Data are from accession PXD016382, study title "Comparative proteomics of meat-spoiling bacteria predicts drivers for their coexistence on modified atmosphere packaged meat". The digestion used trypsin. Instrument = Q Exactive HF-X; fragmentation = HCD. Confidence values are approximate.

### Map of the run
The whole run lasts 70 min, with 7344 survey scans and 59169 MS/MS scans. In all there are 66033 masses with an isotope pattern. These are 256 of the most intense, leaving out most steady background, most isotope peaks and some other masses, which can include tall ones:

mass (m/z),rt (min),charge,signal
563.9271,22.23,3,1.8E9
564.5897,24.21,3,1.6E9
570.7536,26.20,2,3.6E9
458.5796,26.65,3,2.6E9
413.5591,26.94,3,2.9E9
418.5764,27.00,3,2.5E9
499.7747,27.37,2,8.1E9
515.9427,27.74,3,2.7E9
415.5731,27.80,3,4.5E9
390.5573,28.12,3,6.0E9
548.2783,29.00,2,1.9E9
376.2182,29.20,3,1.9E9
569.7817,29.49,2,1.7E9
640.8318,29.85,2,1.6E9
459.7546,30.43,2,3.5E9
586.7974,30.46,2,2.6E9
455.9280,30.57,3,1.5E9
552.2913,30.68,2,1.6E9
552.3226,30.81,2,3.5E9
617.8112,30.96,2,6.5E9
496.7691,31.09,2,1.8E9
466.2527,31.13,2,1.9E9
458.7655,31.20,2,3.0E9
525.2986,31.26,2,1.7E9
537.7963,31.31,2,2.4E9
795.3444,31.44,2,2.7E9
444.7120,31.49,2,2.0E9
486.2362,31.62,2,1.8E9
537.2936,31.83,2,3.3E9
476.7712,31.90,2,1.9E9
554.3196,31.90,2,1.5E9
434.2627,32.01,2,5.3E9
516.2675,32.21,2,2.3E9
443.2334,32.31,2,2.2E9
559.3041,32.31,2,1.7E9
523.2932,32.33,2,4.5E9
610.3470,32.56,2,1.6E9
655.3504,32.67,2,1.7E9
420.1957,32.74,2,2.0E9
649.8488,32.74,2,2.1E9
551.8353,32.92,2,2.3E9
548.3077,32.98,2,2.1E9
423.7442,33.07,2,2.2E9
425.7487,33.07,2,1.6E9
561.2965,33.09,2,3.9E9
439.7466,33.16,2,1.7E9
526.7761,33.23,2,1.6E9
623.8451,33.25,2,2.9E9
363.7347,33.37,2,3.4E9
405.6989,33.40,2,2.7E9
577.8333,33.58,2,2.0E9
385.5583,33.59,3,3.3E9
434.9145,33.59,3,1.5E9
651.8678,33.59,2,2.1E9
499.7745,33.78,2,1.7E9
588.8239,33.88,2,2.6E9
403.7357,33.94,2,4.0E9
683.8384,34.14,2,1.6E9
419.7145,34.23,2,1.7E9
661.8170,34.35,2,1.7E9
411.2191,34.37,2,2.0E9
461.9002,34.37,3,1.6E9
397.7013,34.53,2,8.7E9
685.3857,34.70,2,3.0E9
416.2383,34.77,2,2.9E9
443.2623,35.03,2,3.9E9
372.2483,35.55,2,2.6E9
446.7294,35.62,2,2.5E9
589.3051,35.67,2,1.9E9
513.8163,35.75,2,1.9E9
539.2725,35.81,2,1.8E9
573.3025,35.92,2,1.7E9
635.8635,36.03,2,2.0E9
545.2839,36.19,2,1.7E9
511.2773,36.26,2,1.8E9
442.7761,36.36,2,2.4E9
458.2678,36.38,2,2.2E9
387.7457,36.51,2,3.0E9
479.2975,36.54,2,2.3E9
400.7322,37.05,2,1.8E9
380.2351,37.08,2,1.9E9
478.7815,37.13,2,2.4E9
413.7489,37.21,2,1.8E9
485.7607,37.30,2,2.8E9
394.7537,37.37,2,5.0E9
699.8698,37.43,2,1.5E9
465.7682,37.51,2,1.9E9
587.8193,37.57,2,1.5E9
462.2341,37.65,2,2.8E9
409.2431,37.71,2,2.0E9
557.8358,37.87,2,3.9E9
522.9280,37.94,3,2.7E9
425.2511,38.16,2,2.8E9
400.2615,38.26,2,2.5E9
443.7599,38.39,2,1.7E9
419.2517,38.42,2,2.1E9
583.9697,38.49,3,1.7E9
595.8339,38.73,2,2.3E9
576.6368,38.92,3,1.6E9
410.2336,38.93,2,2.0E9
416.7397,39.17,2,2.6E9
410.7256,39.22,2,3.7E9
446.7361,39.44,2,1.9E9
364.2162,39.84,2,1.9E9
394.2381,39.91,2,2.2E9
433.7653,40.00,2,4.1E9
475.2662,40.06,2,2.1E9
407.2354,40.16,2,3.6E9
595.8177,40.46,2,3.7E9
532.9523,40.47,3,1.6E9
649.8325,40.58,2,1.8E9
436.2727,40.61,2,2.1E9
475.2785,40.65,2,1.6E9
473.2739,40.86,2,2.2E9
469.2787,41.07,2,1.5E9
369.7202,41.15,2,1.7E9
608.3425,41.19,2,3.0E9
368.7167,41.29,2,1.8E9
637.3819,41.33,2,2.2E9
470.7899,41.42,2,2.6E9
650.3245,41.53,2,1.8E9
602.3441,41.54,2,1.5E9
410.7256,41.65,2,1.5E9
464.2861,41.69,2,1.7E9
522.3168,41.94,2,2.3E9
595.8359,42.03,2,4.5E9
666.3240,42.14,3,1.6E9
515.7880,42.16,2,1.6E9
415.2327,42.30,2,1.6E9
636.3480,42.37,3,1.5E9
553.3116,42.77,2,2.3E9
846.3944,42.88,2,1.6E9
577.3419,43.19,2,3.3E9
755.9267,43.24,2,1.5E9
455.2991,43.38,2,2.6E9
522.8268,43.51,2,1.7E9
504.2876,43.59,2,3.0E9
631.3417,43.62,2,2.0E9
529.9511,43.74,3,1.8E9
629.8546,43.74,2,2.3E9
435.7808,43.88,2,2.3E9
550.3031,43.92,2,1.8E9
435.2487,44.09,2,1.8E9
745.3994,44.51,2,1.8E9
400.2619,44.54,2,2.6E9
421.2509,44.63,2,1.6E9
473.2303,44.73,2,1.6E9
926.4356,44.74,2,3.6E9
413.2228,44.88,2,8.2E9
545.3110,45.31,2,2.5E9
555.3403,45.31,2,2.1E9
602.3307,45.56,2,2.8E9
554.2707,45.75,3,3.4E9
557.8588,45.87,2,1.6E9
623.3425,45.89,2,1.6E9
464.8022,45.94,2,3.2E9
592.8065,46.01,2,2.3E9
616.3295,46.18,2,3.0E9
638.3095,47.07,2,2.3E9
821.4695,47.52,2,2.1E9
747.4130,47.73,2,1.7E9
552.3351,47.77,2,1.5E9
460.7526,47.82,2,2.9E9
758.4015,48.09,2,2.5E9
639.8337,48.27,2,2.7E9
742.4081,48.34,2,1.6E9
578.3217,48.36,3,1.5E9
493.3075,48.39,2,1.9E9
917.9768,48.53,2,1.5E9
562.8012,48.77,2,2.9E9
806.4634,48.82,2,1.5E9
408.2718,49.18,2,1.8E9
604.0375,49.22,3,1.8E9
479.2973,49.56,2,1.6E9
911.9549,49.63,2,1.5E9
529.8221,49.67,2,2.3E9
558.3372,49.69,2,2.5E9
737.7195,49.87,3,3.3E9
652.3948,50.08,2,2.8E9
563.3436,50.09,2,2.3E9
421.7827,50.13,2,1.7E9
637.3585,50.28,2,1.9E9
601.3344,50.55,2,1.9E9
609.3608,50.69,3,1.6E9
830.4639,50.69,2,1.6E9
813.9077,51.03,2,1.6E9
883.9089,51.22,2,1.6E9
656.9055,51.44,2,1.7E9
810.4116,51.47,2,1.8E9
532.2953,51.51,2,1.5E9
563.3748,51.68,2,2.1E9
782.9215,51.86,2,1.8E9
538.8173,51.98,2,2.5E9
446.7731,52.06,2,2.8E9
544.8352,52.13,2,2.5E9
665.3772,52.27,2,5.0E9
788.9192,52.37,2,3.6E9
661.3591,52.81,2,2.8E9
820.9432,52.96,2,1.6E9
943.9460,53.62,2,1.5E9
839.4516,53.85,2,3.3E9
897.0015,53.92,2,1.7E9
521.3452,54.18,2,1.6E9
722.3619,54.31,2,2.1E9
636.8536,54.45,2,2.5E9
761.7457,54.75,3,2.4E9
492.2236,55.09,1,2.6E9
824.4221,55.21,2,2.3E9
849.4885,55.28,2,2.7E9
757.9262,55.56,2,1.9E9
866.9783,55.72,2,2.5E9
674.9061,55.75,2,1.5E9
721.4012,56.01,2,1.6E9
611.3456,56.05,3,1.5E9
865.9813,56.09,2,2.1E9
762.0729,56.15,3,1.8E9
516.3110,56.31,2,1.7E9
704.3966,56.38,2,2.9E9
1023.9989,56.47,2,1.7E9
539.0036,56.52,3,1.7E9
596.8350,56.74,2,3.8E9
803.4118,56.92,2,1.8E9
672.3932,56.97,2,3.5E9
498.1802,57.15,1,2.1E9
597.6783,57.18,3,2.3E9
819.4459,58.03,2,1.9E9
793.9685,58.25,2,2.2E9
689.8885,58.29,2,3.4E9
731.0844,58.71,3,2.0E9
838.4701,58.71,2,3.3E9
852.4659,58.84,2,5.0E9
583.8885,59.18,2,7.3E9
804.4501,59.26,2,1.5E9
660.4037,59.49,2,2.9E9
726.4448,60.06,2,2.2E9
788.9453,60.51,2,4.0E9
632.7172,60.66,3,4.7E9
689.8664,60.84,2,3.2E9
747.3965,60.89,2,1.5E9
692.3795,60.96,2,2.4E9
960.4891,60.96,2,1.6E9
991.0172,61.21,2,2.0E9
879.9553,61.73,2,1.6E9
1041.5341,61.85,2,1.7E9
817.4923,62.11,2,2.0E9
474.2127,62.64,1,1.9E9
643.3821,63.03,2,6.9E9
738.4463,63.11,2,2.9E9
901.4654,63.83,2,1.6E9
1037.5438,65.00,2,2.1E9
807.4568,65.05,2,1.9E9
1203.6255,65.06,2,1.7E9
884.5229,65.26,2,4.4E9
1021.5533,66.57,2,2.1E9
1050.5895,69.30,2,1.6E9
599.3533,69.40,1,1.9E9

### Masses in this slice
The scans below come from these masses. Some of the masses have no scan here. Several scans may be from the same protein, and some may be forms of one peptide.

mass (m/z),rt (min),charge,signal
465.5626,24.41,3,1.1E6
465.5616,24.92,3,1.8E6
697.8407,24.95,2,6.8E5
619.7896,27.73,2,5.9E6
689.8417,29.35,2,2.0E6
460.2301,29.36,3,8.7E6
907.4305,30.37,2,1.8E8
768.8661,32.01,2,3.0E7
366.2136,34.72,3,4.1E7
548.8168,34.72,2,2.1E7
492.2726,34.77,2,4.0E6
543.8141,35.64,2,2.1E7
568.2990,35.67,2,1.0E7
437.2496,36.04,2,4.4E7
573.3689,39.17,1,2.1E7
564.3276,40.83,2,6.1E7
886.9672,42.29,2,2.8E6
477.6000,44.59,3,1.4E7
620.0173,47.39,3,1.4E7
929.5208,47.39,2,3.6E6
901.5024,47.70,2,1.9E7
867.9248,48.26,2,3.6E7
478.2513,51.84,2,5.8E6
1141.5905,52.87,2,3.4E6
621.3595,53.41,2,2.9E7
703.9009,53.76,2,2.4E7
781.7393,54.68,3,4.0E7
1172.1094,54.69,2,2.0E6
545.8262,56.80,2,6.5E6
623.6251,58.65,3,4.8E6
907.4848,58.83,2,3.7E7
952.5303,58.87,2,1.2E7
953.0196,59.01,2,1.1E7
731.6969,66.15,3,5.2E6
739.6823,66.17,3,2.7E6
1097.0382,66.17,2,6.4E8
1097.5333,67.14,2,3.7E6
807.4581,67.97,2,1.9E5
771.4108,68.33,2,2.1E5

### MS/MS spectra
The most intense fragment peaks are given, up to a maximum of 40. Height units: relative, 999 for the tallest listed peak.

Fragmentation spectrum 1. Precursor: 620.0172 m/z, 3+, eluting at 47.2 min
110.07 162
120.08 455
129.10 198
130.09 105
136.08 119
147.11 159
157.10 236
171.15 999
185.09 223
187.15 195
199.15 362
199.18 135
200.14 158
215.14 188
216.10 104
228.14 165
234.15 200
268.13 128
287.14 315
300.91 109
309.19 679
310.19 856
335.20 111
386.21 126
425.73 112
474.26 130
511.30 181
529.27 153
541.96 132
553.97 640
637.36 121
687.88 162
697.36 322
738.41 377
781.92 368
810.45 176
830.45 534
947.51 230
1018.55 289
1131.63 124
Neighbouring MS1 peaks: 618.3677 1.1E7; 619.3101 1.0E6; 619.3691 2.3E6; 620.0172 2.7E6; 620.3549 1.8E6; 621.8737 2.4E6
Peak annotations:
147.11,y1 +K
335.20,y3 +ST
697.36,y6 +AQY
810.45,y7 +I
947.51,y8 +H
474.26,y8²⁺
1018.55,y9 +A
1131.63,y10 +I
637.36,y12²⁺ +AA
687.88,y13²⁺ +T
738.41,y14²⁺ +T
781.92,y15²⁺ +S
830.45,y16²⁺ +P
553.97,y16³⁺
199.15,b2 +VV
129.10,y1-H2O
130.09,y1-NH3
171.15,a2
157.10,internal-PS-CO
185.09,internal-PS
529.27,internal-PSTTAA
110.07,immonium H
136.08,immonium Y
Candidate peptides:
1. VVPSTTAAIAHIAQYSTK	secure
Protein: Gamma-glutamyl phosphate reductase (proA, A0A2X0QBY5)

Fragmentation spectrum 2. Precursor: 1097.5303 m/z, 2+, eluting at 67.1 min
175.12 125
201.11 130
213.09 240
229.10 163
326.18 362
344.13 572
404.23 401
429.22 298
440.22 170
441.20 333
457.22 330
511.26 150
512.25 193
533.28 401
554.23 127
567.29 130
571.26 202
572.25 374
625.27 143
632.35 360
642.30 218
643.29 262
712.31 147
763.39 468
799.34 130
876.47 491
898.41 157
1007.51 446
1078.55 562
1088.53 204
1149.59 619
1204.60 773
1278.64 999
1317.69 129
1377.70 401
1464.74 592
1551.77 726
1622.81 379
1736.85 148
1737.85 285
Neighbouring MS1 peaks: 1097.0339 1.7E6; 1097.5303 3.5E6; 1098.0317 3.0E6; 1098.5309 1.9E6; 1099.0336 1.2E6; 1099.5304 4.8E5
Peak annotations:
175.12,y1 +R
404.23,y4 +GTA
533.28,y5 +E
632.35,y6 +V
763.39,y7 +M
876.47,y8 +L
1007.51,y9 +M
1078.55,y10 +A
1149.59,y11 +A
1278.64,y12 +E
1377.70,y13 +V
1464.74,y14 +S
1551.77,y15 +S
1622.81,y16 +A
1737.85,y17 +N(deam)
229.10,b2 +MP
344.13,b3 +D
457.22,b4 +L
572.25,b5 +N(deam)
643.29,b6 +A
554.23,b5-H2O
625.27,b6-H2O
712.31,b7-H2O
799.34,b8-H2O
898.41,b9-H2O
201.11,a2
429.22,a4
1088.53,parent-H2O²⁺
213.09,internal-PD
326.18,internal-PDL
441.20,internal-PDLN(deam)
512.25,internal-PDLN(deam)A
Candidate peptides:
1. MPDLN(deam)ASSVEAAMLMVEGTAR	probable
Protein: Large ribosomal subunit protein uL11 (rplK, A0A1D2L494)

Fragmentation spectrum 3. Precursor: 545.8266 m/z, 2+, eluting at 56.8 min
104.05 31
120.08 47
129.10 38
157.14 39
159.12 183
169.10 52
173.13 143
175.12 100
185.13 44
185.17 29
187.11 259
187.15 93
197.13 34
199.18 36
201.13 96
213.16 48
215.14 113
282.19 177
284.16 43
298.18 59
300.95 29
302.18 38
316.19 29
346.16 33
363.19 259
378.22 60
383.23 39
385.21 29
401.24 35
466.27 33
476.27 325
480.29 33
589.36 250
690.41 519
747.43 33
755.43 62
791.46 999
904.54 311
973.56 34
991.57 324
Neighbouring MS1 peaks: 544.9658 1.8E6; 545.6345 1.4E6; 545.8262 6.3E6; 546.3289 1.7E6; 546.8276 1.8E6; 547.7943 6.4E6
Peak annotations:
175.12,y1 +R
363.19,y3 +GM
476.27,y4 +I
589.36,y5 +L
690.41,y6 +T
791.46,y7 +T
904.54,y8 +I
991.57,y9 +S
187.11,b2 +VS
401.24,b4 +IT
346.16,y3-NH3
973.56,y9-H2O
169.10,b2-H2O
282.19,b3-H2O
383.23,b4-H2O
159.12,a2
173.13,internal-SI-CO
187.15,internal-IT-CO
197.13,internal-IT-H2O
201.13,internal-SI
215.14,internal-IT
298.18,internal-ITT-H2O
316.19,internal-ITT
104.05,immonium M
Candidate peptides:
1. VSITTLIGMR	secure
Protein: Flotillin-like protein FloA (yqfA, A0A1D2LVS8)

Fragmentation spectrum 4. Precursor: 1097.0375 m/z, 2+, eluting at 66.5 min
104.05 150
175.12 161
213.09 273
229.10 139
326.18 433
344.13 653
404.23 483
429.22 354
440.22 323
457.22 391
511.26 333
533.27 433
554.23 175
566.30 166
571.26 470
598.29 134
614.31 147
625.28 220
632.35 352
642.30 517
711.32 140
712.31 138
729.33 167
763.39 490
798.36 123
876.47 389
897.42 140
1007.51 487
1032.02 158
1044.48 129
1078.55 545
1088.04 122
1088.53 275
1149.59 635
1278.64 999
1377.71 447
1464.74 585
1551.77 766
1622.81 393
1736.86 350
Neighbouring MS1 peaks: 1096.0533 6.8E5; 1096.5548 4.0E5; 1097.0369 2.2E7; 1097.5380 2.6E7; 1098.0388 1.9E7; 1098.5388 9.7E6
Relative to scan 2, the neutral mass is about 0.99 Da lighter. Recurring here: scan 2's y9, y10, y11, y12, y13, y14, y15 and y16. Moved by the same mass: scan 2's b5 to 571.26, b6 to 642.30, y17 to 1736.86.
Peak annotations:
175.12,y1 +R
404.23,y4 +GTA
533.27,y5 +E
632.35,y6 +V
763.39,y7 +M
876.47,y8 +L
1007.51,y9 +M
1078.55,y10 +A
1149.59,y11 +A
1278.64,y12 +E
1377.71,y13 +V
1464.74,y14 +S
1551.77,y15 +S
1622.81,y16 +A
1736.86,y17 +N
229.10,b2 +MP
344.13,b3 +D
457.22,b4 +L
571.26,b5 +N
642.30,b6 +A
729.33,b7 +S
1044.48,b10 +SVE
554.23,b5-NH3
625.28,b6-NH3
711.32,b7-H2O
712.31,b7-NH3
798.36,b8-H2O
897.42,b9-H2O
429.22,a4
614.31,a6
1088.04,parent-H2O²⁺
1088.53,parent-NH3²⁺
213.09,internal-PD
326.18,internal-PDL
440.22,internal-PDLN
511.26,internal-PDLNA
598.29,internal-PDLNAS
104.05,immonium M
Candidate peptides:
1. MPDLNASSVEAAMLMVEGTAR	secure
Protein: Large ribosomal subunit protein uL11 (rplK, A0A1D2L494)

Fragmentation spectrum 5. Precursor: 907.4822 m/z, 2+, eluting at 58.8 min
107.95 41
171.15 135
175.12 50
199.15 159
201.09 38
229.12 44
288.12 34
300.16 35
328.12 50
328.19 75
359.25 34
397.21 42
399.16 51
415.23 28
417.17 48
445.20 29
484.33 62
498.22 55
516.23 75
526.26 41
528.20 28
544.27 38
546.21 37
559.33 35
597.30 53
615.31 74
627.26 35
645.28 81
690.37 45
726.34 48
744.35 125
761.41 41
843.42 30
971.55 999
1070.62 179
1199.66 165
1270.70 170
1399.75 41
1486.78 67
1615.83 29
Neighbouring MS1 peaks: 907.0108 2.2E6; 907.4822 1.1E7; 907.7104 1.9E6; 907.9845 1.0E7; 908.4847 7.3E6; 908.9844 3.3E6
Peak annotations:
175.12,y1 +R
359.25,y3 +AL
559.33,y5 +AE
690.37,y6 +M
761.41,y7 +A
971.55,y9 +PL
1070.62,y10 +V
1199.66,y11 +E
1270.70,y12 +A
1399.75,y13 +E
1486.78,y14 +S
1615.83,y15 +E
199.15,b2 +VV
328.19,b3 +E
415.23,b4 +S
544.27,b5 +E
615.31,b6 +A
744.35,b7 +E
843.42,b8 +V
397.21,b4-H2O
526.26,b5-H2O
597.30,b6-H2O
726.34,b7-H2O
171.15,a2
201.09,internal-EA
229.12,internal-VE
288.12,internal-SEA
300.16,internal-AEV
417.17,internal-ESEA
445.20,internal-VESE
Candidate peptides:
1. VVESEAEVPLAMAEALR	secure
Protein: Flotillin-like protein FloA (yqfA, A0A1D2LVS8)

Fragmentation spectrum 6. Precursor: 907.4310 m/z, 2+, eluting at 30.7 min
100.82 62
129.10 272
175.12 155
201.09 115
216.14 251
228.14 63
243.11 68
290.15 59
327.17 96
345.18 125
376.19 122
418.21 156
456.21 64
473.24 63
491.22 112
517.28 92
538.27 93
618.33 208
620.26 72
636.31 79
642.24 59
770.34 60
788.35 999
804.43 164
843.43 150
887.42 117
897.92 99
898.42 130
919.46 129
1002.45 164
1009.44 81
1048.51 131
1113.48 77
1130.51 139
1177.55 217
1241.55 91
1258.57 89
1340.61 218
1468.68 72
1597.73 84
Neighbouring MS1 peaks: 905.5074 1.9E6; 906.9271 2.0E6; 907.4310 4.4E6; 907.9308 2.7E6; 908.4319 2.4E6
Peak annotations:
376.19,y4
491.22,y5 +D
620.26,y6 +E
788.35,y8 +PA
887.42,y9 +V
1002.45,y10 +D
1130.51,y11 +Q
1258.57,y12 +Q
201.09,b2 +EA
129.10,y1-H2O
770.34,y8-H2O
1113.48,y11-NH3
1241.55,y12-NH3
538.27,b5-H2O
898.42,parent-H2O²⁺
228.14,internal-LN
243.11,internal-NQ
Candidate peptides:
1. EALNQQQDVPAEDGGDK	secure
Protein: Replication initiation control protein YabA (dnaH, A0A1D2L6U8)
Probable second peptide in the scan: SKEQYEEDSVTVQDR, charge 2, m/z 906.93; its peaks: y1 175.12, b2 216.14, y2 290.15, b3 345.18, y3 418.21, b4 473.24, y4 517.28, y5 618.33, b5 636.31, y7 804.43, y8 919.46, y9 1048.51, y10 1177.55, y11 1340.61, y12 1468.68

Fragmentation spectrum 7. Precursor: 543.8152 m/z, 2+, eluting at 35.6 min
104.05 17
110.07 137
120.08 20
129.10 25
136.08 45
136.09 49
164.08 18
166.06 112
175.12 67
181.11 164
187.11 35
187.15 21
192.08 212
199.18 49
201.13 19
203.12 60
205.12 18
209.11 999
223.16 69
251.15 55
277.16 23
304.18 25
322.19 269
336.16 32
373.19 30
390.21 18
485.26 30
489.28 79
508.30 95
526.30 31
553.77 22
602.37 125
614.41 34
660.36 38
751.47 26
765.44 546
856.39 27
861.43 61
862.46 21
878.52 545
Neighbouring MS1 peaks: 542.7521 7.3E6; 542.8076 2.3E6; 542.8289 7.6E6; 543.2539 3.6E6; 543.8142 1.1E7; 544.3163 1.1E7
Peak annotations:
175.12,y1 +R
390.21,y3 +NT
489.28,y4 +V
602.37,y5 +L
765.44,y6 +Y
878.52,y7 +I
508.30,y8²⁺ +H
209.11,b2 +AH
322.19,b3 +I
485.26,b4 +Y
373.19,y3-NH3
304.18,b3-H2O
181.11,a2
223.16,internal-HI-CO
251.15,internal-HI
277.16,internal-IY
110.07,immonium H
136.08,immonium Y
Candidate peptides:
1. AHIYLVNTR	secure
Protein: Acetyltransferase (CNY62_03100, A0A291KJG0)

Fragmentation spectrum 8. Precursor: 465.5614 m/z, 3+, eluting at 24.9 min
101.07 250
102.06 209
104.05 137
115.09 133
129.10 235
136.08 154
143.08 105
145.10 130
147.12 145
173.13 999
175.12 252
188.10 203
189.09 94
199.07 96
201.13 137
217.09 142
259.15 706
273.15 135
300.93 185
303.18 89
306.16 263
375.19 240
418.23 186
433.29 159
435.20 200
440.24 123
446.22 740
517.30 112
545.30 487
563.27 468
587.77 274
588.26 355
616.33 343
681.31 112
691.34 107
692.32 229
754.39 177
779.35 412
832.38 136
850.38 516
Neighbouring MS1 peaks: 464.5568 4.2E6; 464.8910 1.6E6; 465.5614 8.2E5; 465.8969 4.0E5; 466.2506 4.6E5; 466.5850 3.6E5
Peak annotations:
175.12,y1 +R
306.16,y2 +M
563.27,y4 +QE
692.32,y5 +E
779.35,y6 +S
850.38,y7 +A
375.19,b3 +RAM(ox)
188.10,b3²⁺
446.22,b4 +A
545.30,b5 +V
273.15,b5²⁺
616.33,b6 +A
832.38,y7-H2O
418.23,a4
517.30,a5
189.09,internal-SE-CO
199.07,internal-SE-H2O
217.09,internal-SE
101.07,immonium Q
102.06,immonium E
104.05,immonium M
Candidate peptides:
1. RAM(ox)AVASEQEMR	secure
Protein: Flotillin-like protein FloA (yqfA, A0A1D2LVS8)

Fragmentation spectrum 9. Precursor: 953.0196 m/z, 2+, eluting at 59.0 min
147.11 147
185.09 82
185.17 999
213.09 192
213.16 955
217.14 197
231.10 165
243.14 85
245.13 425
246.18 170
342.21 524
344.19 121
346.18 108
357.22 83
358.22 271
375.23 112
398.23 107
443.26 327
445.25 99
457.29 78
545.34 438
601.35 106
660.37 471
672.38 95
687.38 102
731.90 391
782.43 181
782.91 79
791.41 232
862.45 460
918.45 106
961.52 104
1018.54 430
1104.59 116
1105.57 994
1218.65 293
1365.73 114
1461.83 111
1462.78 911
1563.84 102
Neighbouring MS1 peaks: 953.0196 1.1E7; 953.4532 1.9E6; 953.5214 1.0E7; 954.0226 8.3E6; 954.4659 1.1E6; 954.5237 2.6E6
Peak annotations:
147.11,y1 +K
246.18,y2 +V
375.23,y3 +E
545.34,y5 +GI
660.37,y6 +N(deam)
791.41,y7 +M
862.45,y8 +A
961.52,y9 +V
1018.54,y10 +G
1105.57,y11 +S
1218.65,y12 +I
1365.73,y13 +F
1462.78,y14 +P
731.90,y14²⁺
1563.84,y15 +T
782.43,y15²⁺
213.16,b2 +VI
342.21,b3 +E
443.26,b4 +T
687.38,b6 +PF
357.22,y3-H2O
185.17,a2
213.09,internal-ET-H2O
217.14,internal-PF-CO
231.10,internal-ET
243.14,internal-IE
245.13,internal-PF
344.19,internal-IET
346.18,internal-TPF
358.22,internal-PFI
445.25,internal-PFIS
601.35,internal-PFISGV
Candidate peptides:
1. VIETPFISGVAMN(deam)GIEVK	secure
Protein: Flotillin-like protein FloA (yqfA, A0A1D2LVS8)

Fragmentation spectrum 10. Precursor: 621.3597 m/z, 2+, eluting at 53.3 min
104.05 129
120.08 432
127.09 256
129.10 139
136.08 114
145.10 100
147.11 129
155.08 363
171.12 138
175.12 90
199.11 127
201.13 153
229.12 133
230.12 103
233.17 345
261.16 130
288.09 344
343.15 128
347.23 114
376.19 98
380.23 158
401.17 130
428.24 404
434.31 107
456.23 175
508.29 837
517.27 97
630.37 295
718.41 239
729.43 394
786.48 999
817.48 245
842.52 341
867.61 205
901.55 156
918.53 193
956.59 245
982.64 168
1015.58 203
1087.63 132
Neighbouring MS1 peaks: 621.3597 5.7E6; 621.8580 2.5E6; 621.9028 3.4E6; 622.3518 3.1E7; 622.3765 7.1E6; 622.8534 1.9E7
Peak annotations:
147.11,y1 +K
347.23,y3 +SI
786.48,y7
956.59,y9 +GL
1087.63,y10 +M
155.08,b2 +GP
343.15,b4 +MG
456.23,b5 +L
129.10,y1-H2O
127.09,a2
428.24,a5
104.05,immonium M
Candidate peptides:
1. GPMGLPQLTSIK	secure
Protein: Gamma-glutamyl phosphate reductase (proA, A0A2X0QBY5)
Probable second peptide in the scan: LDPTVLEEISK, charge 2, m/z 622.35; its peaks: b2 229.12, y6 718.41, y7 817.48, y8 918.53, y9 1015.58

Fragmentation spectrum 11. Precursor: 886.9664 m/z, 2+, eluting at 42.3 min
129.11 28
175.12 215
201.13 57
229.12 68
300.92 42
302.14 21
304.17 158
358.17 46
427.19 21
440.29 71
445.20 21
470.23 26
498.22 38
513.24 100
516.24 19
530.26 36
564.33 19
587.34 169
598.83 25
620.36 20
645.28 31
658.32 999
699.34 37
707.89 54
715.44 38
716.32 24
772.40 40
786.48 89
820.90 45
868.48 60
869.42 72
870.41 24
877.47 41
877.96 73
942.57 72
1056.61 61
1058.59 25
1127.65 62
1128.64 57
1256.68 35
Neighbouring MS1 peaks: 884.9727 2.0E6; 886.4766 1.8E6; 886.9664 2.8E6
Peak annotations:
175.12,y1 +R
587.34,y5
715.44,y6 +K
786.48,y7 +A
942.57,y9 +GV
1056.61,y10 +N
1127.65,y11 +A
564.33,y11²⁺
707.89,y14²⁺ +SAE
772.40,y15²⁺ +E
229.12,b2 +DL
358.17,b3 +E
445.20,b4 +S
516.24,b5 +A
645.28,b6 +E
716.32,b7 +A
427.19,b4-H2O
498.22,b5-H2O
201.13,a2
877.47,parent-H2O²⁺
877.96,parent-NH3²⁺
Candidate peptides:
1. DLESAEANGVAKPMLAR picked at isotope +1	secure
Protein: Gamma-glutamyl phosphate reductase (proA, A0A2X0QBY5)

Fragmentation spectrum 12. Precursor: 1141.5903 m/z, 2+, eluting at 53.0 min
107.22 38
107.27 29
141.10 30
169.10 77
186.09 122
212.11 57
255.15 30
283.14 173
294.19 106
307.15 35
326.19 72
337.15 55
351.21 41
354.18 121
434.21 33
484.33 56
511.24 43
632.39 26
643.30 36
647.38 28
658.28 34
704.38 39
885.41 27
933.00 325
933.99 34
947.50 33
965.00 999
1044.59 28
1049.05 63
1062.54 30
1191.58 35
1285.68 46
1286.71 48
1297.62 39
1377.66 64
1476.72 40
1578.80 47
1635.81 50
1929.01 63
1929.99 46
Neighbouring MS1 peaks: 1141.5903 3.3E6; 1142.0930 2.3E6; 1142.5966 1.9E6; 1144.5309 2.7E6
Peak annotations:
307.15,y2 +C(cam)K
511.24,y4 +GF
658.28,y5 +M(ox)
885.41,y7 +NI
1297.62,y12
1578.80,y15 +PAL
1635.81,y16 +G
1929.01,y19 +PPV
965.00,y19²⁺
1049.05,y21²⁺ +PA
186.09,b2 +AN
283.14,b3 +P
354.18,b4 +A
704.38,b8
933.00,y19-CH4SO²⁺
337.15,b4-NH3
434.21,b5-NH3
255.15,a3
326.19,a4
141.10,internal-PA-CO
169.10,internal-PA
212.11,internal-NP
294.19,internal-PPV
351.21,internal-PPVG
Candidate peptides:
1. ANPAPPVGPALGQAGVNIM(ox)GFC(cam)K	probable
Protein: Large ribosomal subunit protein uL11 (rplK, A0A1D2L494)

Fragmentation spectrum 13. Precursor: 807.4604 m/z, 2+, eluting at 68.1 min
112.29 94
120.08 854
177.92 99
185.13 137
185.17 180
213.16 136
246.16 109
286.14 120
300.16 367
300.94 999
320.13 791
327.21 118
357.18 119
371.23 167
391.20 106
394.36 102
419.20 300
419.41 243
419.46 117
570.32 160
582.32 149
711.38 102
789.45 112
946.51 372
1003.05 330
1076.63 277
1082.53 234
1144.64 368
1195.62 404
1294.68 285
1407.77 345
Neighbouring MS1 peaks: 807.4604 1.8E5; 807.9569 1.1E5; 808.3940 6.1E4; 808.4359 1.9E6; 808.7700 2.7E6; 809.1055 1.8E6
Peak annotations: no assignments
Candidate peptides: unknown

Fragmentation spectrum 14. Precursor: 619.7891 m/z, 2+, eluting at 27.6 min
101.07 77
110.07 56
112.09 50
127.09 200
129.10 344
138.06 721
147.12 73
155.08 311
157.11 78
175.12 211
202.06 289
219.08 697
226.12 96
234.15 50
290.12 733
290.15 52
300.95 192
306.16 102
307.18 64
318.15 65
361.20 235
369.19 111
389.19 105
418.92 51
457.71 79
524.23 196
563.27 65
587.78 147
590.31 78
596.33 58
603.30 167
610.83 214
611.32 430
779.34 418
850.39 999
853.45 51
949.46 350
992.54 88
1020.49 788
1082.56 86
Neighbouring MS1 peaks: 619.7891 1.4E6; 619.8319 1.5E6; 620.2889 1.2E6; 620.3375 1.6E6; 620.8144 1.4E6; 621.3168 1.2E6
Compared with scan 8, the neutral mass is about 156.10 Da lighter. The peaks in common include that scan's y1, y2, y4, y6 and y7. Moved by the same mass: that scan's b3 to 219.08 (b2 here), b4 to 290.12 (b3 here), b5 to 389.19 (b4 here).
Peak annotations:
175.12,y1 +R
306.16,y2 +M
563.27,y4 +QE
779.34,y6 +SE
850.39,y7 +A
949.46,y8 +V
1020.49,y9 +A
219.08,b2 +AM(ox)
290.12,b3 +A
389.19,b4 +V
157.11,y1-H2O
155.08,b2-CH4SO
226.12,b3-CH4SO
361.20,a4
318.15,internal-M(ox)AV
101.07,immonium Q
112.09,immonium R-NH3
Candidate peptides:
1. AM(ox)AVASEQEMR	secure
Protein: Flotillin-like protein FloA (yqfA, A0A1D2LVS8)

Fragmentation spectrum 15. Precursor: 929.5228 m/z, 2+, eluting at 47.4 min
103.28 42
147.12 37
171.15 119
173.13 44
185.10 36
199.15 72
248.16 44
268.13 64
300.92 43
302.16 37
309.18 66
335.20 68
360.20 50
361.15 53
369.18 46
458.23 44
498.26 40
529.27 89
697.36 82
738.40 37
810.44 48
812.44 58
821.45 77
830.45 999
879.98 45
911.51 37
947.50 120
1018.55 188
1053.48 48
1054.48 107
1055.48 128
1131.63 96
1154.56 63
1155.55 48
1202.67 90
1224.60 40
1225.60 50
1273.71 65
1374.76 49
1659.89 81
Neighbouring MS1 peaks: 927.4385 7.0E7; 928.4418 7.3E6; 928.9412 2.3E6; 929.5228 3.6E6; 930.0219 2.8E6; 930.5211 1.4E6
The same neutral mass as scan 1, at another charge and at about the same time. The peaks in common include that scan's y3, y6, y7, y8, y9, y10, y14²⁺ and y16²⁺.
Peak annotations:
147.12,y1 +K
248.16,y2 +T
335.20,y3 +S
498.26,y4 +Y
697.36,y6 +AQ
810.44,y7 +I
947.50,y8 +H
1018.55,y9 +A
1131.63,y10 +I
1202.67,y11 +A
1273.71,y12 +A
1374.76,y13 +T
738.40,y14²⁺ +T
1659.89,y16 +PS
830.45,y16²⁺
879.98,y17²⁺ +V
199.15,b2 +VV
821.45,y16-H2O²⁺
171.15,a2
185.10,internal-PS
458.23,internal-PSTTA
529.27,internal-PSTTAA
Candidate peptides:
1. VVPSTTAAIAHIAQYSTK	secure
Protein: Gamma-glutamyl phosphate reductase (proA, A0A2X0QBY5)

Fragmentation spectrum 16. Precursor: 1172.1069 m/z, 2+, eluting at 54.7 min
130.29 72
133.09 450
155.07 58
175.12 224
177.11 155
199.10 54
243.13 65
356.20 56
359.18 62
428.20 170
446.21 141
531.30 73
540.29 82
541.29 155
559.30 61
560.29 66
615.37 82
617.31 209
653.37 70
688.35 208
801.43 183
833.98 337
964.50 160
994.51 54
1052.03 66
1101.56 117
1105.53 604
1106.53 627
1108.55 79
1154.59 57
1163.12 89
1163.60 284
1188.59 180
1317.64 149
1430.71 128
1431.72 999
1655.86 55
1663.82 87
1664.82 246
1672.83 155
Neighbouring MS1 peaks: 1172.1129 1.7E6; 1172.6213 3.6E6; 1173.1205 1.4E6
Peak annotations:
175.12,y1 +R
560.29,y5
617.31,y6 +G
688.35,y7 +A
801.43,y8 +L
964.50,y9 +Y
1101.56,y10 +H
1188.59,y11 +S
1317.64,y12 +E
1430.71,y13 +L
1672.83,y15 +NQ
994.51,y18²⁺ +TTI
356.20,b4
1655.86,b15
540.29,b6-H2O
653.37,b7-H2O
1163.60,parent-NH3²⁺
Candidate peptides:
1. AGLNTTINQLESHYLAGGNVDR	secure
Protein: Flotillin-like protein FloA (yqfA, A0A1D2LVS8)

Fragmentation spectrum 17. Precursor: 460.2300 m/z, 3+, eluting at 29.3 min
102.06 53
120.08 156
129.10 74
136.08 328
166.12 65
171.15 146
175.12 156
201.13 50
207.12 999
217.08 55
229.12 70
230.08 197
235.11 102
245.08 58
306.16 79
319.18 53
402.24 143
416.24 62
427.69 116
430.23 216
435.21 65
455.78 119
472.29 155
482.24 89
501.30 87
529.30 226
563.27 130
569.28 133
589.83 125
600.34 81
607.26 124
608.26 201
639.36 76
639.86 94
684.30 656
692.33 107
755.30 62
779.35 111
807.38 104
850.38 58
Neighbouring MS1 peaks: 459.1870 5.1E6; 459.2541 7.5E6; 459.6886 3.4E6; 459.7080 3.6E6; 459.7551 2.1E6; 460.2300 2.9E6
Relative to scan 8, this peptide measures about 15.99 Da lighter. Recurring here: scan 8's y1, y2, y4, y6 and y7. Moved by the same mass: scan 8's b4 to 430.23, b5 to 529.30, b6 to 600.34.
Peak annotations:
175.12,y1 +R
306.16,y2 +M
435.21,y3 +E
563.27,y4 +Q
779.35,y6 +SE
850.38,y7 +A
430.23,b4
529.30,b5 +V
600.34,b6 +A
501.30,a5
102.06,immonium E
Candidate peptides:
1. RAMAVASEQEMR	secure
Protein: Flotillin-like protein FloA (yqfA, A0A1D2LVS8)

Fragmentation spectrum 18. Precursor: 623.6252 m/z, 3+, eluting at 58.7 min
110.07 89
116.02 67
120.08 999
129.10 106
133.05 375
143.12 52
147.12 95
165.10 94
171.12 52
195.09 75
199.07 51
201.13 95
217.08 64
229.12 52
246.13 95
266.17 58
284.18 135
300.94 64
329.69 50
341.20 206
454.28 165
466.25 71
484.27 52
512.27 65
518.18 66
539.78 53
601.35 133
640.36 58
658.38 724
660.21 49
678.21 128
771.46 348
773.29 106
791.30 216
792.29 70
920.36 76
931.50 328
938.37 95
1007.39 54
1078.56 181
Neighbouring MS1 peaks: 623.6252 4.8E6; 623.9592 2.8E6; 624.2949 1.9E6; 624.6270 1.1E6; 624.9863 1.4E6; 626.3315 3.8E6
Peak annotations:
147.12,y1 +K
284.18,y2 +H
341.20,y3 +G
454.28,y4 +L
601.35,y5 +F
658.38,y6 +G
329.69,y6²⁺
771.46,y7 +L
931.50,y8 +C(cam)
466.25,y8²⁺
1078.56,y9 +F
539.78,y9²⁺
217.08,b2 +TN(deam)
518.18,b5 +GED
678.21,b6 +C(cam)
791.30,b7 +L
938.37,b8 +F
129.10,y1-H2O
266.17,y2-H2O
199.07,b2-H2O
660.21,b6-H2O
773.29,b7-H2O
920.36,b8-H2O
143.12,internal-LG-CO
171.12,internal-LG
195.09,internal-GH
110.07,immonium H
120.08,immonium F
133.05,immonium C(cam)
Candidate peptides:
1. TN(deam)GEDC(cam)LFC(cam)LGFLGHK	secure
Protein: Replication initiation control protein YabA (dnaH, A0A1D2L6U8)

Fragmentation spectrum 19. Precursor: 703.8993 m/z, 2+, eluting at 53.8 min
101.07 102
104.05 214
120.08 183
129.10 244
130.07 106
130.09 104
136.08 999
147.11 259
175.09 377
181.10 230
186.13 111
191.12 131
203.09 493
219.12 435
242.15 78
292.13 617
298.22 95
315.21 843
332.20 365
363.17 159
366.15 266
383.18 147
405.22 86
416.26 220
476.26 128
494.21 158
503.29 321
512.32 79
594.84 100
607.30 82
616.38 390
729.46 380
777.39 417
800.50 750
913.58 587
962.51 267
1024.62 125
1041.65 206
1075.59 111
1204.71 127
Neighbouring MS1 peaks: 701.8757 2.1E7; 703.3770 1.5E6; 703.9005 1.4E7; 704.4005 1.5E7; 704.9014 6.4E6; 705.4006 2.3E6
Peak annotations:
147.11,y1 +K
315.21,y3 +PA
416.26,y4 +T
503.29,y5 +S
616.38,y6 +L
729.46,y7 +I
800.50,y8 +A
913.58,y9 +L
1041.65,y10 +Q
1204.71,y11 +Y
203.09,b2 +MA
366.15,b3 +Y
494.21,b4 +Q
607.30,b5 +L
129.10,y1-H2O
130.09,y1-NH3
1024.62,y10-NH3
512.32,y10-H2O²⁺
175.09,a2
242.15,internal-QL
292.13,internal-YQ
298.22,internal-LAI
363.17,internal-AYQ
405.22,internal-YQL
476.26,internal-AYQL
101.07,immonium Q
104.05,immonium M
136.08,immonium Y
Candidate peptides:
1. MAYQLAILSTPAK	secure
Protein: Gamma-glutamyl phosphate reductase (proA, A0A2X0QBY5)

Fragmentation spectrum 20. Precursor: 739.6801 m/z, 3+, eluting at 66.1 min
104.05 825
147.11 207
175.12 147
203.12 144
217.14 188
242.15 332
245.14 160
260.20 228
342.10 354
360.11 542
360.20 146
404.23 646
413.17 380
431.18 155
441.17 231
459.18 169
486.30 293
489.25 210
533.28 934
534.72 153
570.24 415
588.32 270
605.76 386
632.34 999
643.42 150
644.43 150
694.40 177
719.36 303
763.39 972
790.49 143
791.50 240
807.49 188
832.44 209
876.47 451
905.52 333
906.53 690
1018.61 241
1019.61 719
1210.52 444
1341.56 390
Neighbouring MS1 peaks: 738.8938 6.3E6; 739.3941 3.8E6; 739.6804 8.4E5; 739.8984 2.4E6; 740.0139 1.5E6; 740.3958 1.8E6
Peak annotations:
175.12,y1 +R
404.23,y4 +GTA
533.28,y5 +E
632.34,y6 +V
763.39,y7 +M
876.47,y8 +L
1210.52,b12
1341.56,b13 +M
217.14,internal-ML-CO
245.14,internal-ML
104.05,immonium M
Candidate peptides:
1. MPDLNASSVEAAMLMVEGTAR plus an aluminium ion in place of three protons (+23.958 Da), site not determined	uncertain
Protein: Large ribosomal subunit protein uL11 (rplK, A0A1D2L494), if the peptide is right

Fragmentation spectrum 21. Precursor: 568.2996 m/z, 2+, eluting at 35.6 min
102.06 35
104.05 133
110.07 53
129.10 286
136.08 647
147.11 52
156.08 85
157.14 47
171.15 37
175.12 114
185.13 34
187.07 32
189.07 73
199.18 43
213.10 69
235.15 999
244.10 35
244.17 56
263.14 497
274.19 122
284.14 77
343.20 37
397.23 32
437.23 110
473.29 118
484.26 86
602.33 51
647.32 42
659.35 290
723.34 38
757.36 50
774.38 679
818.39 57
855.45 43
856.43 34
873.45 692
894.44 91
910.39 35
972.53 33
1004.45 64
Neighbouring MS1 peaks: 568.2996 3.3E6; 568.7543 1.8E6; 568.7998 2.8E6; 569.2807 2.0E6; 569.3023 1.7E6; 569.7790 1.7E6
Peak annotations:
175.12,y1 +R
473.29,y4 +GQL
602.33,y5 +E
659.35,y6 +G
774.38,y7 +N(deam)
873.45,y8 +V
437.23,y8²⁺
972.53,y9 +V
263.14,b2 +YV
757.36,y7-NH3
855.45,y8-H2O
856.43,y8-NH3
235.15,a2
187.07,internal-GE
244.10,internal-GEG
102.06,immonium E
136.08,immonium Y
Candidate peptides:
1. YVVN(deam)GEGQLR	secure
Protein: Gamma-glutamyl phosphate reductase (proA, A0A2X0QBY5)

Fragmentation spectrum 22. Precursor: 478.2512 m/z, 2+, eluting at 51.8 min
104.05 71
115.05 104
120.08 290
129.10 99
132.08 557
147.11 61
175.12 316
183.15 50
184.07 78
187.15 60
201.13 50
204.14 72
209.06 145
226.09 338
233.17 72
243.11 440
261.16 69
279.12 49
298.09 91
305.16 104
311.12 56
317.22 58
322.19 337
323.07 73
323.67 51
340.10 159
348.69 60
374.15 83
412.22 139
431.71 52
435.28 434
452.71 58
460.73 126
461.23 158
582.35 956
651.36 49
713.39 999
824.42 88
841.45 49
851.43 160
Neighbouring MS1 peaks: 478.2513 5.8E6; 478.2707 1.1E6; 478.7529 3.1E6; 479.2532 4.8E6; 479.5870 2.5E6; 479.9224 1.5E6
Peak annotations:
175.12,y1 +R
322.19,y2 +F
435.28,y3 +L
582.35,y4 +F
713.39,y5 +M
841.45,y6 +Q
243.11,b2 +NQ
374.15,b3 +M
305.16,y2-NH3
348.69,y5-NH3²⁺
824.42,y6-NH3
226.09,b2-NH3
233.17,internal-FL-CO
261.16,internal-FL
279.12,internal-MF
104.05,immonium M
120.08,immonium F
Candidate peptides:
1. NQMFLFR	secure
Protein: TIGR03943 family protein (ycgQ, A0A1D2K3B0)

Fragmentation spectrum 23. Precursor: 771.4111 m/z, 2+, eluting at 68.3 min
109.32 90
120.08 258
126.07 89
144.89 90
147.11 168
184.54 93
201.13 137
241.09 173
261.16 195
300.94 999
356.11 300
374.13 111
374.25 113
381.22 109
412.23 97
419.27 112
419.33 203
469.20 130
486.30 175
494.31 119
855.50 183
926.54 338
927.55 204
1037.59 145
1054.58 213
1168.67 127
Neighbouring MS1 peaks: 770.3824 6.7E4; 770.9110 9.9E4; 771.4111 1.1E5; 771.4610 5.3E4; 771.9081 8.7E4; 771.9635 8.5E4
Peak annotations:
147.11,y1 +K
381.22,y3 +FS
494.31,y4 +L
855.50,y7 +FLT
926.54,y8 +A
1054.58,y9 +Q
374.13,b3 +EED
1037.59,y9-NH3
241.09,b2-H2O
356.11,b3-H2O
469.20,b4-H2O
120.08,immonium F
Candidate peptides:
1. EEDLQAFLTLFSK picked at isotope +1	secure
Protein: Acetyltransferase (CNY62_03100, A0A291KJG0)

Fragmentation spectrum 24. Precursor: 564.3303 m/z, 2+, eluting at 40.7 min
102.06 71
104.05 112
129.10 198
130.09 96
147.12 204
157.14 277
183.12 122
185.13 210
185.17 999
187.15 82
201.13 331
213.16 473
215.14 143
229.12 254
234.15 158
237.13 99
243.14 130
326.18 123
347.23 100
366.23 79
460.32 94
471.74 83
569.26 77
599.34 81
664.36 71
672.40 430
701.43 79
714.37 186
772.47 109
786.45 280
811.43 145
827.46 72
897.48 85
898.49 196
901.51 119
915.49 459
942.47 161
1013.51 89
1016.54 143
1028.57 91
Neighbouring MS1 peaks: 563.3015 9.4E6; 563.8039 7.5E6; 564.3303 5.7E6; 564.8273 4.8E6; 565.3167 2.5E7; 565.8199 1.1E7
Peak annotations:
147.12,y1 +K
234.15,y2 +S
347.23,y3 +I
460.32,y4 +L
672.40,y6 +PD
786.45,y7 +N
915.49,y8 +E
1028.57,y9 +L
213.16,b2 +VL
129.10,y1-H2O
130.09,y1-NH3
897.48,y8-H2O
185.17,a2
183.12,internal-IS-H2O
201.13,internal-IS
215.14,internal-LE-CO
229.12,internal-DL
243.14,internal-LE
326.18,internal-PDL
102.06,immonium E
Candidate peptides:
1. VLENPDLISK	probable
Protein: Flotillin-like protein FloA (yqfA, A0A1D2LVS8)

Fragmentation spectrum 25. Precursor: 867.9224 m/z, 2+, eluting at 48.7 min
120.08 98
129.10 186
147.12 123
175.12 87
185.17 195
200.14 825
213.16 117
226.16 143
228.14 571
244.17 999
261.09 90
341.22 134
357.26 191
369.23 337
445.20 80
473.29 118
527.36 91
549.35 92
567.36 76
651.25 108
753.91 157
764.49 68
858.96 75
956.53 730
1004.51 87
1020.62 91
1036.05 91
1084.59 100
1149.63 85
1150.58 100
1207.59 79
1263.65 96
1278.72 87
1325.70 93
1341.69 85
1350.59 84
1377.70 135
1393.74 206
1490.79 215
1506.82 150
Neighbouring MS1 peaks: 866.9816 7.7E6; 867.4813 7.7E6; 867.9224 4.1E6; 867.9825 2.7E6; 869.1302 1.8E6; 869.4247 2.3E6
Peak annotations:
175.12,y1 +R
473.29,y5
956.53,y10
1084.59,y11 +Q
261.09,b2 +ME
651.25,b5 +ENF
120.08,immonium F
Candidate peptides:
1. MEENFQPSAIDGAIGR	probable
Protein: Acetyltransferase (CNY62_03100, A0A291KJG0)

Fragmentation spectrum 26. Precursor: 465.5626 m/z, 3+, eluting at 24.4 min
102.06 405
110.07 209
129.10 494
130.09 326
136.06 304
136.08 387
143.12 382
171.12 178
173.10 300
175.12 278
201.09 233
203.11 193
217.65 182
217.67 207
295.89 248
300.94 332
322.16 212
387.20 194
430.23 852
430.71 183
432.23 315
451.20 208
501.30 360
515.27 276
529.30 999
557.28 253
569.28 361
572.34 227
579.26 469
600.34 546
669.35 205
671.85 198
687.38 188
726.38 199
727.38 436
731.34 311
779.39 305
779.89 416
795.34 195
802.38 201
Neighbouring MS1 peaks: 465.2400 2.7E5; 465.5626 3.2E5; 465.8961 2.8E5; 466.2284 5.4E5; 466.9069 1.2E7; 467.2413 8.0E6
Compared with scan 17, this peptide measures about 16.00 Da heavier. Shared peaks include that scan's b4, b5, b6 and y1. Moved by the same mass: that scan's y2 to 322.16, y3 to 451.20, y4 to 579.26, y6 to 795.34.
Peak annotations:
175.12,y1 +R
322.16,y2 +M(ox)
451.20,y3 +E
579.26,y4 +Q
795.34,y6 +SE
430.23,b4
529.30,b5 +V
600.34,b6 +A
687.38,b7 +S
387.20,y3-CH4SO
515.27,y4-CH4SO
731.34,y6-CH4SO
802.38,y7-CH4SO
669.35,b7-H2O
501.30,a5
572.34,a6
102.06,immonium E
Candidate peptides:
1. RAMAVASEQEM(ox)R	secure
Protein: Flotillin-like protein FloA (yqfA, A0A1D2LVS8)

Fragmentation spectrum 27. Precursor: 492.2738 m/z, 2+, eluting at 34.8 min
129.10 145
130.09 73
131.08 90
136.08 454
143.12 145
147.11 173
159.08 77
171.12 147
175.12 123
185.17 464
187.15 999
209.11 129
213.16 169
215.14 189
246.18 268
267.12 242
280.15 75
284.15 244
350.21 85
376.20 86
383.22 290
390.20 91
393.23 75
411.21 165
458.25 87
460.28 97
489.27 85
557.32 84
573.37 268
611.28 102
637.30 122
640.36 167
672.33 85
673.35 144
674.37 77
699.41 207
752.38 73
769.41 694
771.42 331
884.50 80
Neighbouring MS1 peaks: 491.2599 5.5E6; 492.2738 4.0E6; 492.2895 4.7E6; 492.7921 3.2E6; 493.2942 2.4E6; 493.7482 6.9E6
Peak annotations:
175.12,y1 +R
640.36,y5
769.41,y6 +E
215.14,b2 +TI
752.38,y6-NH3
376.20,y6-H2O²⁺
187.15,a2
Candidate peptides:
1. TIENTHLR	outside chance
Protein: Replication initiation control protein YabA (dnaH, A0A1D2L6U8), if the peptide is right

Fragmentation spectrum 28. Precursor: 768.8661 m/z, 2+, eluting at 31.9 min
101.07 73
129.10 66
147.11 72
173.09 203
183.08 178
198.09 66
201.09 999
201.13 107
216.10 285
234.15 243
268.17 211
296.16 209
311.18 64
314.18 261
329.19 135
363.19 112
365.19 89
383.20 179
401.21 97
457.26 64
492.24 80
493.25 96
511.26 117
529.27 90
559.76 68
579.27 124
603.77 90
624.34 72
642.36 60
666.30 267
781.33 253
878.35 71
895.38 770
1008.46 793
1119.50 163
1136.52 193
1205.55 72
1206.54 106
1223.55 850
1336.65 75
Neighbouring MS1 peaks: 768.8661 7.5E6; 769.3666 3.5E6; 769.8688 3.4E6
Peak annotations:
147.11,y1 +K
234.15,y2 +S
363.19,y3 +E
492.24,y4 +E
579.27,y5 +S
666.30,y6 +S
781.33,y7 +D
895.38,y8 +N
1008.46,y9 +L
1136.52,y10 +Q
1223.55,y11 +S
1336.65,y12 +I
201.09,b2 +EA
314.18,b3 +I
401.21,b4 +S
529.27,b5 +Q
642.36,b6 +L
129.10,y1-H2O
878.35,y8-NH3
1119.50,y10-NH3
559.76,y10-H2O²⁺
1205.55,y11-H2O
1206.54,y11-NH3
603.77,y11-NH3²⁺
183.08,b2-H2O
296.16,b3-H2O
383.20,b4-H2O
511.26,b5-H2O
624.34,b6-H2O
173.09,a2
198.09,internal-SQ-H2O
201.13,internal-IS
216.10,internal-SQ
311.18,internal-ISQ-H2O
329.19,internal-ISQ
101.07,immonium Q
Candidate peptides:
1. EAISQLNDSSEESK	secure
Protein: Flotillin-like protein FloA (yqfA, A0A1D2LVS8)

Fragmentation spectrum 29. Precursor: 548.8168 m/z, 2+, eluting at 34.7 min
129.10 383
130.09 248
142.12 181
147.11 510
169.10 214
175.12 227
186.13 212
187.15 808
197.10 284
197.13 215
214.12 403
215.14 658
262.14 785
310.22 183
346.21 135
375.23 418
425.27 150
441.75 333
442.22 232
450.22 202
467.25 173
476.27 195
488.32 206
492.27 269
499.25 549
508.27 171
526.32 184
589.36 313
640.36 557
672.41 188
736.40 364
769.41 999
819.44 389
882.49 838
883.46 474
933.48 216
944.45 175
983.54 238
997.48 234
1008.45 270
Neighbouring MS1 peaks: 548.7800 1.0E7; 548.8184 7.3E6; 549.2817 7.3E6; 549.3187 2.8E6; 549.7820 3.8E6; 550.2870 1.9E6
Peak annotations:
175.12,y1 +R
425.27,y3 +HL
526.32,y4 +T
640.36,y5 +N
769.41,y6 +E
882.49,y7 +I
441.75,y7²⁺
983.54,y8 +T
492.27,y8²⁺
215.14,b2 +LT
197.13,b2-H2O
310.22,b3-H2O
187.15,a2
Candidate peptides:
1. LTIENTHLR	secure
Protein: Replication initiation control protein YabA (dnaH, A0A1D2L6U8)
Probable second peptide in the scan: VNM(ox)M(ox)TLLDK, charge 2, m/z 548.78; its peaks: y1 147.11, b2 214.12, y2 262.14, y3 375.23, y4 488.32, y5 589.36, y6 736.40, y8 997.48

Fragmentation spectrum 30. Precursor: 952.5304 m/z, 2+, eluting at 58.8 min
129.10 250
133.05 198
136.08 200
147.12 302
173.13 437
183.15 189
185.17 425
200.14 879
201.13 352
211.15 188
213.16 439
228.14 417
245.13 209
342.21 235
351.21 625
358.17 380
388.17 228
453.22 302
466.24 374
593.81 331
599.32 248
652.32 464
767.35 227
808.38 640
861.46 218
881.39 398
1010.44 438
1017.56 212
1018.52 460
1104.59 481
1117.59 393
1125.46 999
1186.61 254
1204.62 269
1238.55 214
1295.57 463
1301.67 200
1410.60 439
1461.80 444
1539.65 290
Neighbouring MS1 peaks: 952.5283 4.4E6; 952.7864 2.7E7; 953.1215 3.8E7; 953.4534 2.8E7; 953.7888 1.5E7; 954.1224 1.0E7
Relative to scan 9, the neutral mass is about 0.98 Da lighter. Shared peaks include that scan's b2, b3 and y1. Moved by the same mass: that scan's y8 to 861.46, y10 to 1017.56, y11 to 1104.59, y14 to 1461.80.
Peak annotations:
147.12,y1 +K
861.46,y8
1017.56,y10 +GV
1104.59,y11 +S
1461.80,y14 +PFI
213.16,b2 +VI
342.21,b3 +E
129.10,y1-H2O
185.17,a2
Candidate peptides:
1. VIETPFISGVAMNGIEVK	probable
Protein: Flotillin-like protein FloA (yqfA, A0A1D2LVS8)

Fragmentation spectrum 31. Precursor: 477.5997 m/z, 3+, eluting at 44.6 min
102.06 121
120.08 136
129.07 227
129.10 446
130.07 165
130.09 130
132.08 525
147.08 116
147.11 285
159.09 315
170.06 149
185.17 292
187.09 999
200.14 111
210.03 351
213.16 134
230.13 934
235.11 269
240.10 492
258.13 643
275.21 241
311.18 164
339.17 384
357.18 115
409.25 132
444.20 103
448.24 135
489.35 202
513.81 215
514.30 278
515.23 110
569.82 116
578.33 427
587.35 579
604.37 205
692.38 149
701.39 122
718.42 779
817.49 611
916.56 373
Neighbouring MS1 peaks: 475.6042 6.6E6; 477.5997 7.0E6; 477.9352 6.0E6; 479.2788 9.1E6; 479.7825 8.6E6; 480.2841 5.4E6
Peak annotations:
147.11,y1 +K
275.21,y2 +K
489.35,y4 +TL
604.37,y5 +D
718.42,y6 +N
817.49,y7 +V
409.25,y7²⁺
916.56,y8 +V
258.13,b2 +AW
129.10,y1-H2O
130.09,y1-NH3
587.35,y5-NH3
701.39,y6-NH3
513.81,y9-H2O²⁺
514.30,y9-NH3²⁺
578.33,y10-H2O²⁺
230.13,a2
339.17,internal-EQV-H2O
357.18,internal-EQV
102.06,immonium E
159.09,immonium W
Candidate peptides:
1. AWEQVVNDTLKK	secure
Protein: Acetyltransferase (CNY62_03100, A0A291KJG0)

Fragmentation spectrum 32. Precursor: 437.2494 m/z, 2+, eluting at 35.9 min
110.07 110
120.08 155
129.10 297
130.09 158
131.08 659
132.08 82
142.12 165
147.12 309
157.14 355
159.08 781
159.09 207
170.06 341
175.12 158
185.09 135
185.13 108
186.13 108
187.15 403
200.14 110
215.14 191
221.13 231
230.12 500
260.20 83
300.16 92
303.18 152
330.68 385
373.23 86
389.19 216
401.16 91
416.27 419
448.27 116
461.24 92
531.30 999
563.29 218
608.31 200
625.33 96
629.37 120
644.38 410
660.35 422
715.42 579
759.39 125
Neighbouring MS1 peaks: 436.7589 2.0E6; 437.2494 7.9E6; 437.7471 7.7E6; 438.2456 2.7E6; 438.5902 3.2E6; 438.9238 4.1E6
Peak annotations:
175.12,y1 +R
303.18,y3 +AG
416.27,y4 +L
531.30,y5 +D
644.38,y6 +I
715.42,y7 +A
159.08,b2 +SA
230.12,b3 +A
131.08,a2
157.14,internal-AI-CO
185.13,internal-AI
300.16,internal-AID
Candidate peptides:
1. SAAIDLAGR	secure
Protein: Flotillin-like protein FloA (yqfA, A0A1D2LVS8)

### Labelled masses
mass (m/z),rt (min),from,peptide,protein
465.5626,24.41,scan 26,RAMAVASEQEM(ox)R,yqfA
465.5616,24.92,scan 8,RAM(ox)AVASEQEMR,yqfA
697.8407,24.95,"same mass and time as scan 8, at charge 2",RAM(ox)AVASEQEMR,yqfA
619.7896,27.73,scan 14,AM(ox)AVASEQEMR,yqfA
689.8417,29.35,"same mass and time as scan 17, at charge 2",RAMAVASEQEMR,yqfA
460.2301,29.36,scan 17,RAMAVASEQEMR,yqfA
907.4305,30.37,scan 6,EALNQQQDVPAEDGGDK,dnaH
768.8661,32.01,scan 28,EAISQLNDSSEESK,yqfA
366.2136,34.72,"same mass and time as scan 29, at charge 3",LTIENTHLR,dnaH
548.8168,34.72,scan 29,LTIENTHLR,dnaH
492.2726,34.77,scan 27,TIENTHLR (only a guess),"dnaH, if the peptide is right"
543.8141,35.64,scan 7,AHIYLVNTR,Acetyltransferase (A0A291KJG0)
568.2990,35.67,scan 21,YVVN(deam)GEGQLR,proA
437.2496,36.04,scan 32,SAAIDLAGR,yqfA
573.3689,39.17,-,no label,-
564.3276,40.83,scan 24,VLENPDLISK,yqfA
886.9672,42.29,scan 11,DLESAEANGVAKPMLAR picked at isotope +1,proA
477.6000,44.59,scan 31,AWEQVVNDTLKK,Acetyltransferase (A0A291KJG0)
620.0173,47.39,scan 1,VVPSTTAAIAHIAQYSTK,proA
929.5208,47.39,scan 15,VVPSTTAAIAHIAQYSTK,proA
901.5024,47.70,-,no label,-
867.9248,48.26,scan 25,MEENFQPSAIDGAIGR,Acetyltransferase (A0A291KJG0)
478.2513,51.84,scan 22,NQMFLFR,ycgQ
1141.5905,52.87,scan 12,ANPAPPVGPALGQAGVNIM(ox)GFC(cam)K,rplK
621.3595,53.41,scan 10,GPMGLPQLTSIK,proA
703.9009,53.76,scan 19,MAYQLAILSTPAK,proA
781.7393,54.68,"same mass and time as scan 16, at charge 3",AGLNTTINQLESHYLAGGNVDR,yqfA
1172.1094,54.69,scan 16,AGLNTTINQLESHYLAGGNVDR,yqfA
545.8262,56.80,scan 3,VSITTLIGMR,yqfA
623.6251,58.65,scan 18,TN(deam)GEDC(cam)LFC(cam)LGFLGHK,dnaH
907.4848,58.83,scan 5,VVESEAEVPLAMAEALR,yqfA
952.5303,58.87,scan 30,VIETPFISGVAMNGIEVK,yqfA
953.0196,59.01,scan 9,VIETPFISGVAMN(deam)GIEVK,yqfA
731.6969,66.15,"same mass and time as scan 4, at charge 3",MPDLNASSVEAAMLMVEGTAR,rplK
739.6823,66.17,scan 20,MPDLNASSVEAAMLMVEGTAR with an aluminium ion in place of three protons (+23.958 Da); the site is not settled (only a guess),"rplK, if the peptide is right"
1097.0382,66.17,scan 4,MPDLNASSVEAAMLMVEGTAR,rplK
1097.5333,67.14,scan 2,MPDLN(deam)ASSVEAAMLMVEGTAR,rplK
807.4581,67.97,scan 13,no label,-
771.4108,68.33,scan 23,EEDLQAFLTLFSK picked at isotope +1,Acetyltransferase (A0A291KJG0)

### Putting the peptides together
- Scans 1, 10, 11, 15, 19 and 21: 5 peptides of Gamma-glutamyl phosphate reductase (proA, A0A2X0QBY5). These scans cover residues 15-27, 52-68, 320-337 and 393-414 of its 415 residues.
- Scans 2, 4 and 12: 2 peptides of Large ribosomal subunit protein uL11 (rplK, A0A1D2L494). These scans cover residues 18-40 and 113-133 of its 141 residues. Scan 20 may belong here too.
- Scans 3, 5, 8, 9, 14, 16, 17, 24, 26, 28, 30 and 32: 9 peptides of Flotillin-like protein FloA (yqfA, A0A1D2LVS8). These scans cover residues 44-53, 72-93, 113-121, 135-152, 196-205, 258-269, 279-295 and 318-331 of its 335 residues.
- Scans 6, 18 and 29: 3 peptides of Replication initiation control protein YabA (dnaH, A0A1D2L6U8). These scans cover residues 41-66 and 105-120 of its 122 residues. Scan 27 may belong here too.
- Scans 7, 23, 25 and 31: 4 peptides of Acetyltransferase (CNY62_03100, A0A291KJG0). These scans cover residues 461-476, 510-531 and 535-546 of its 599 residues.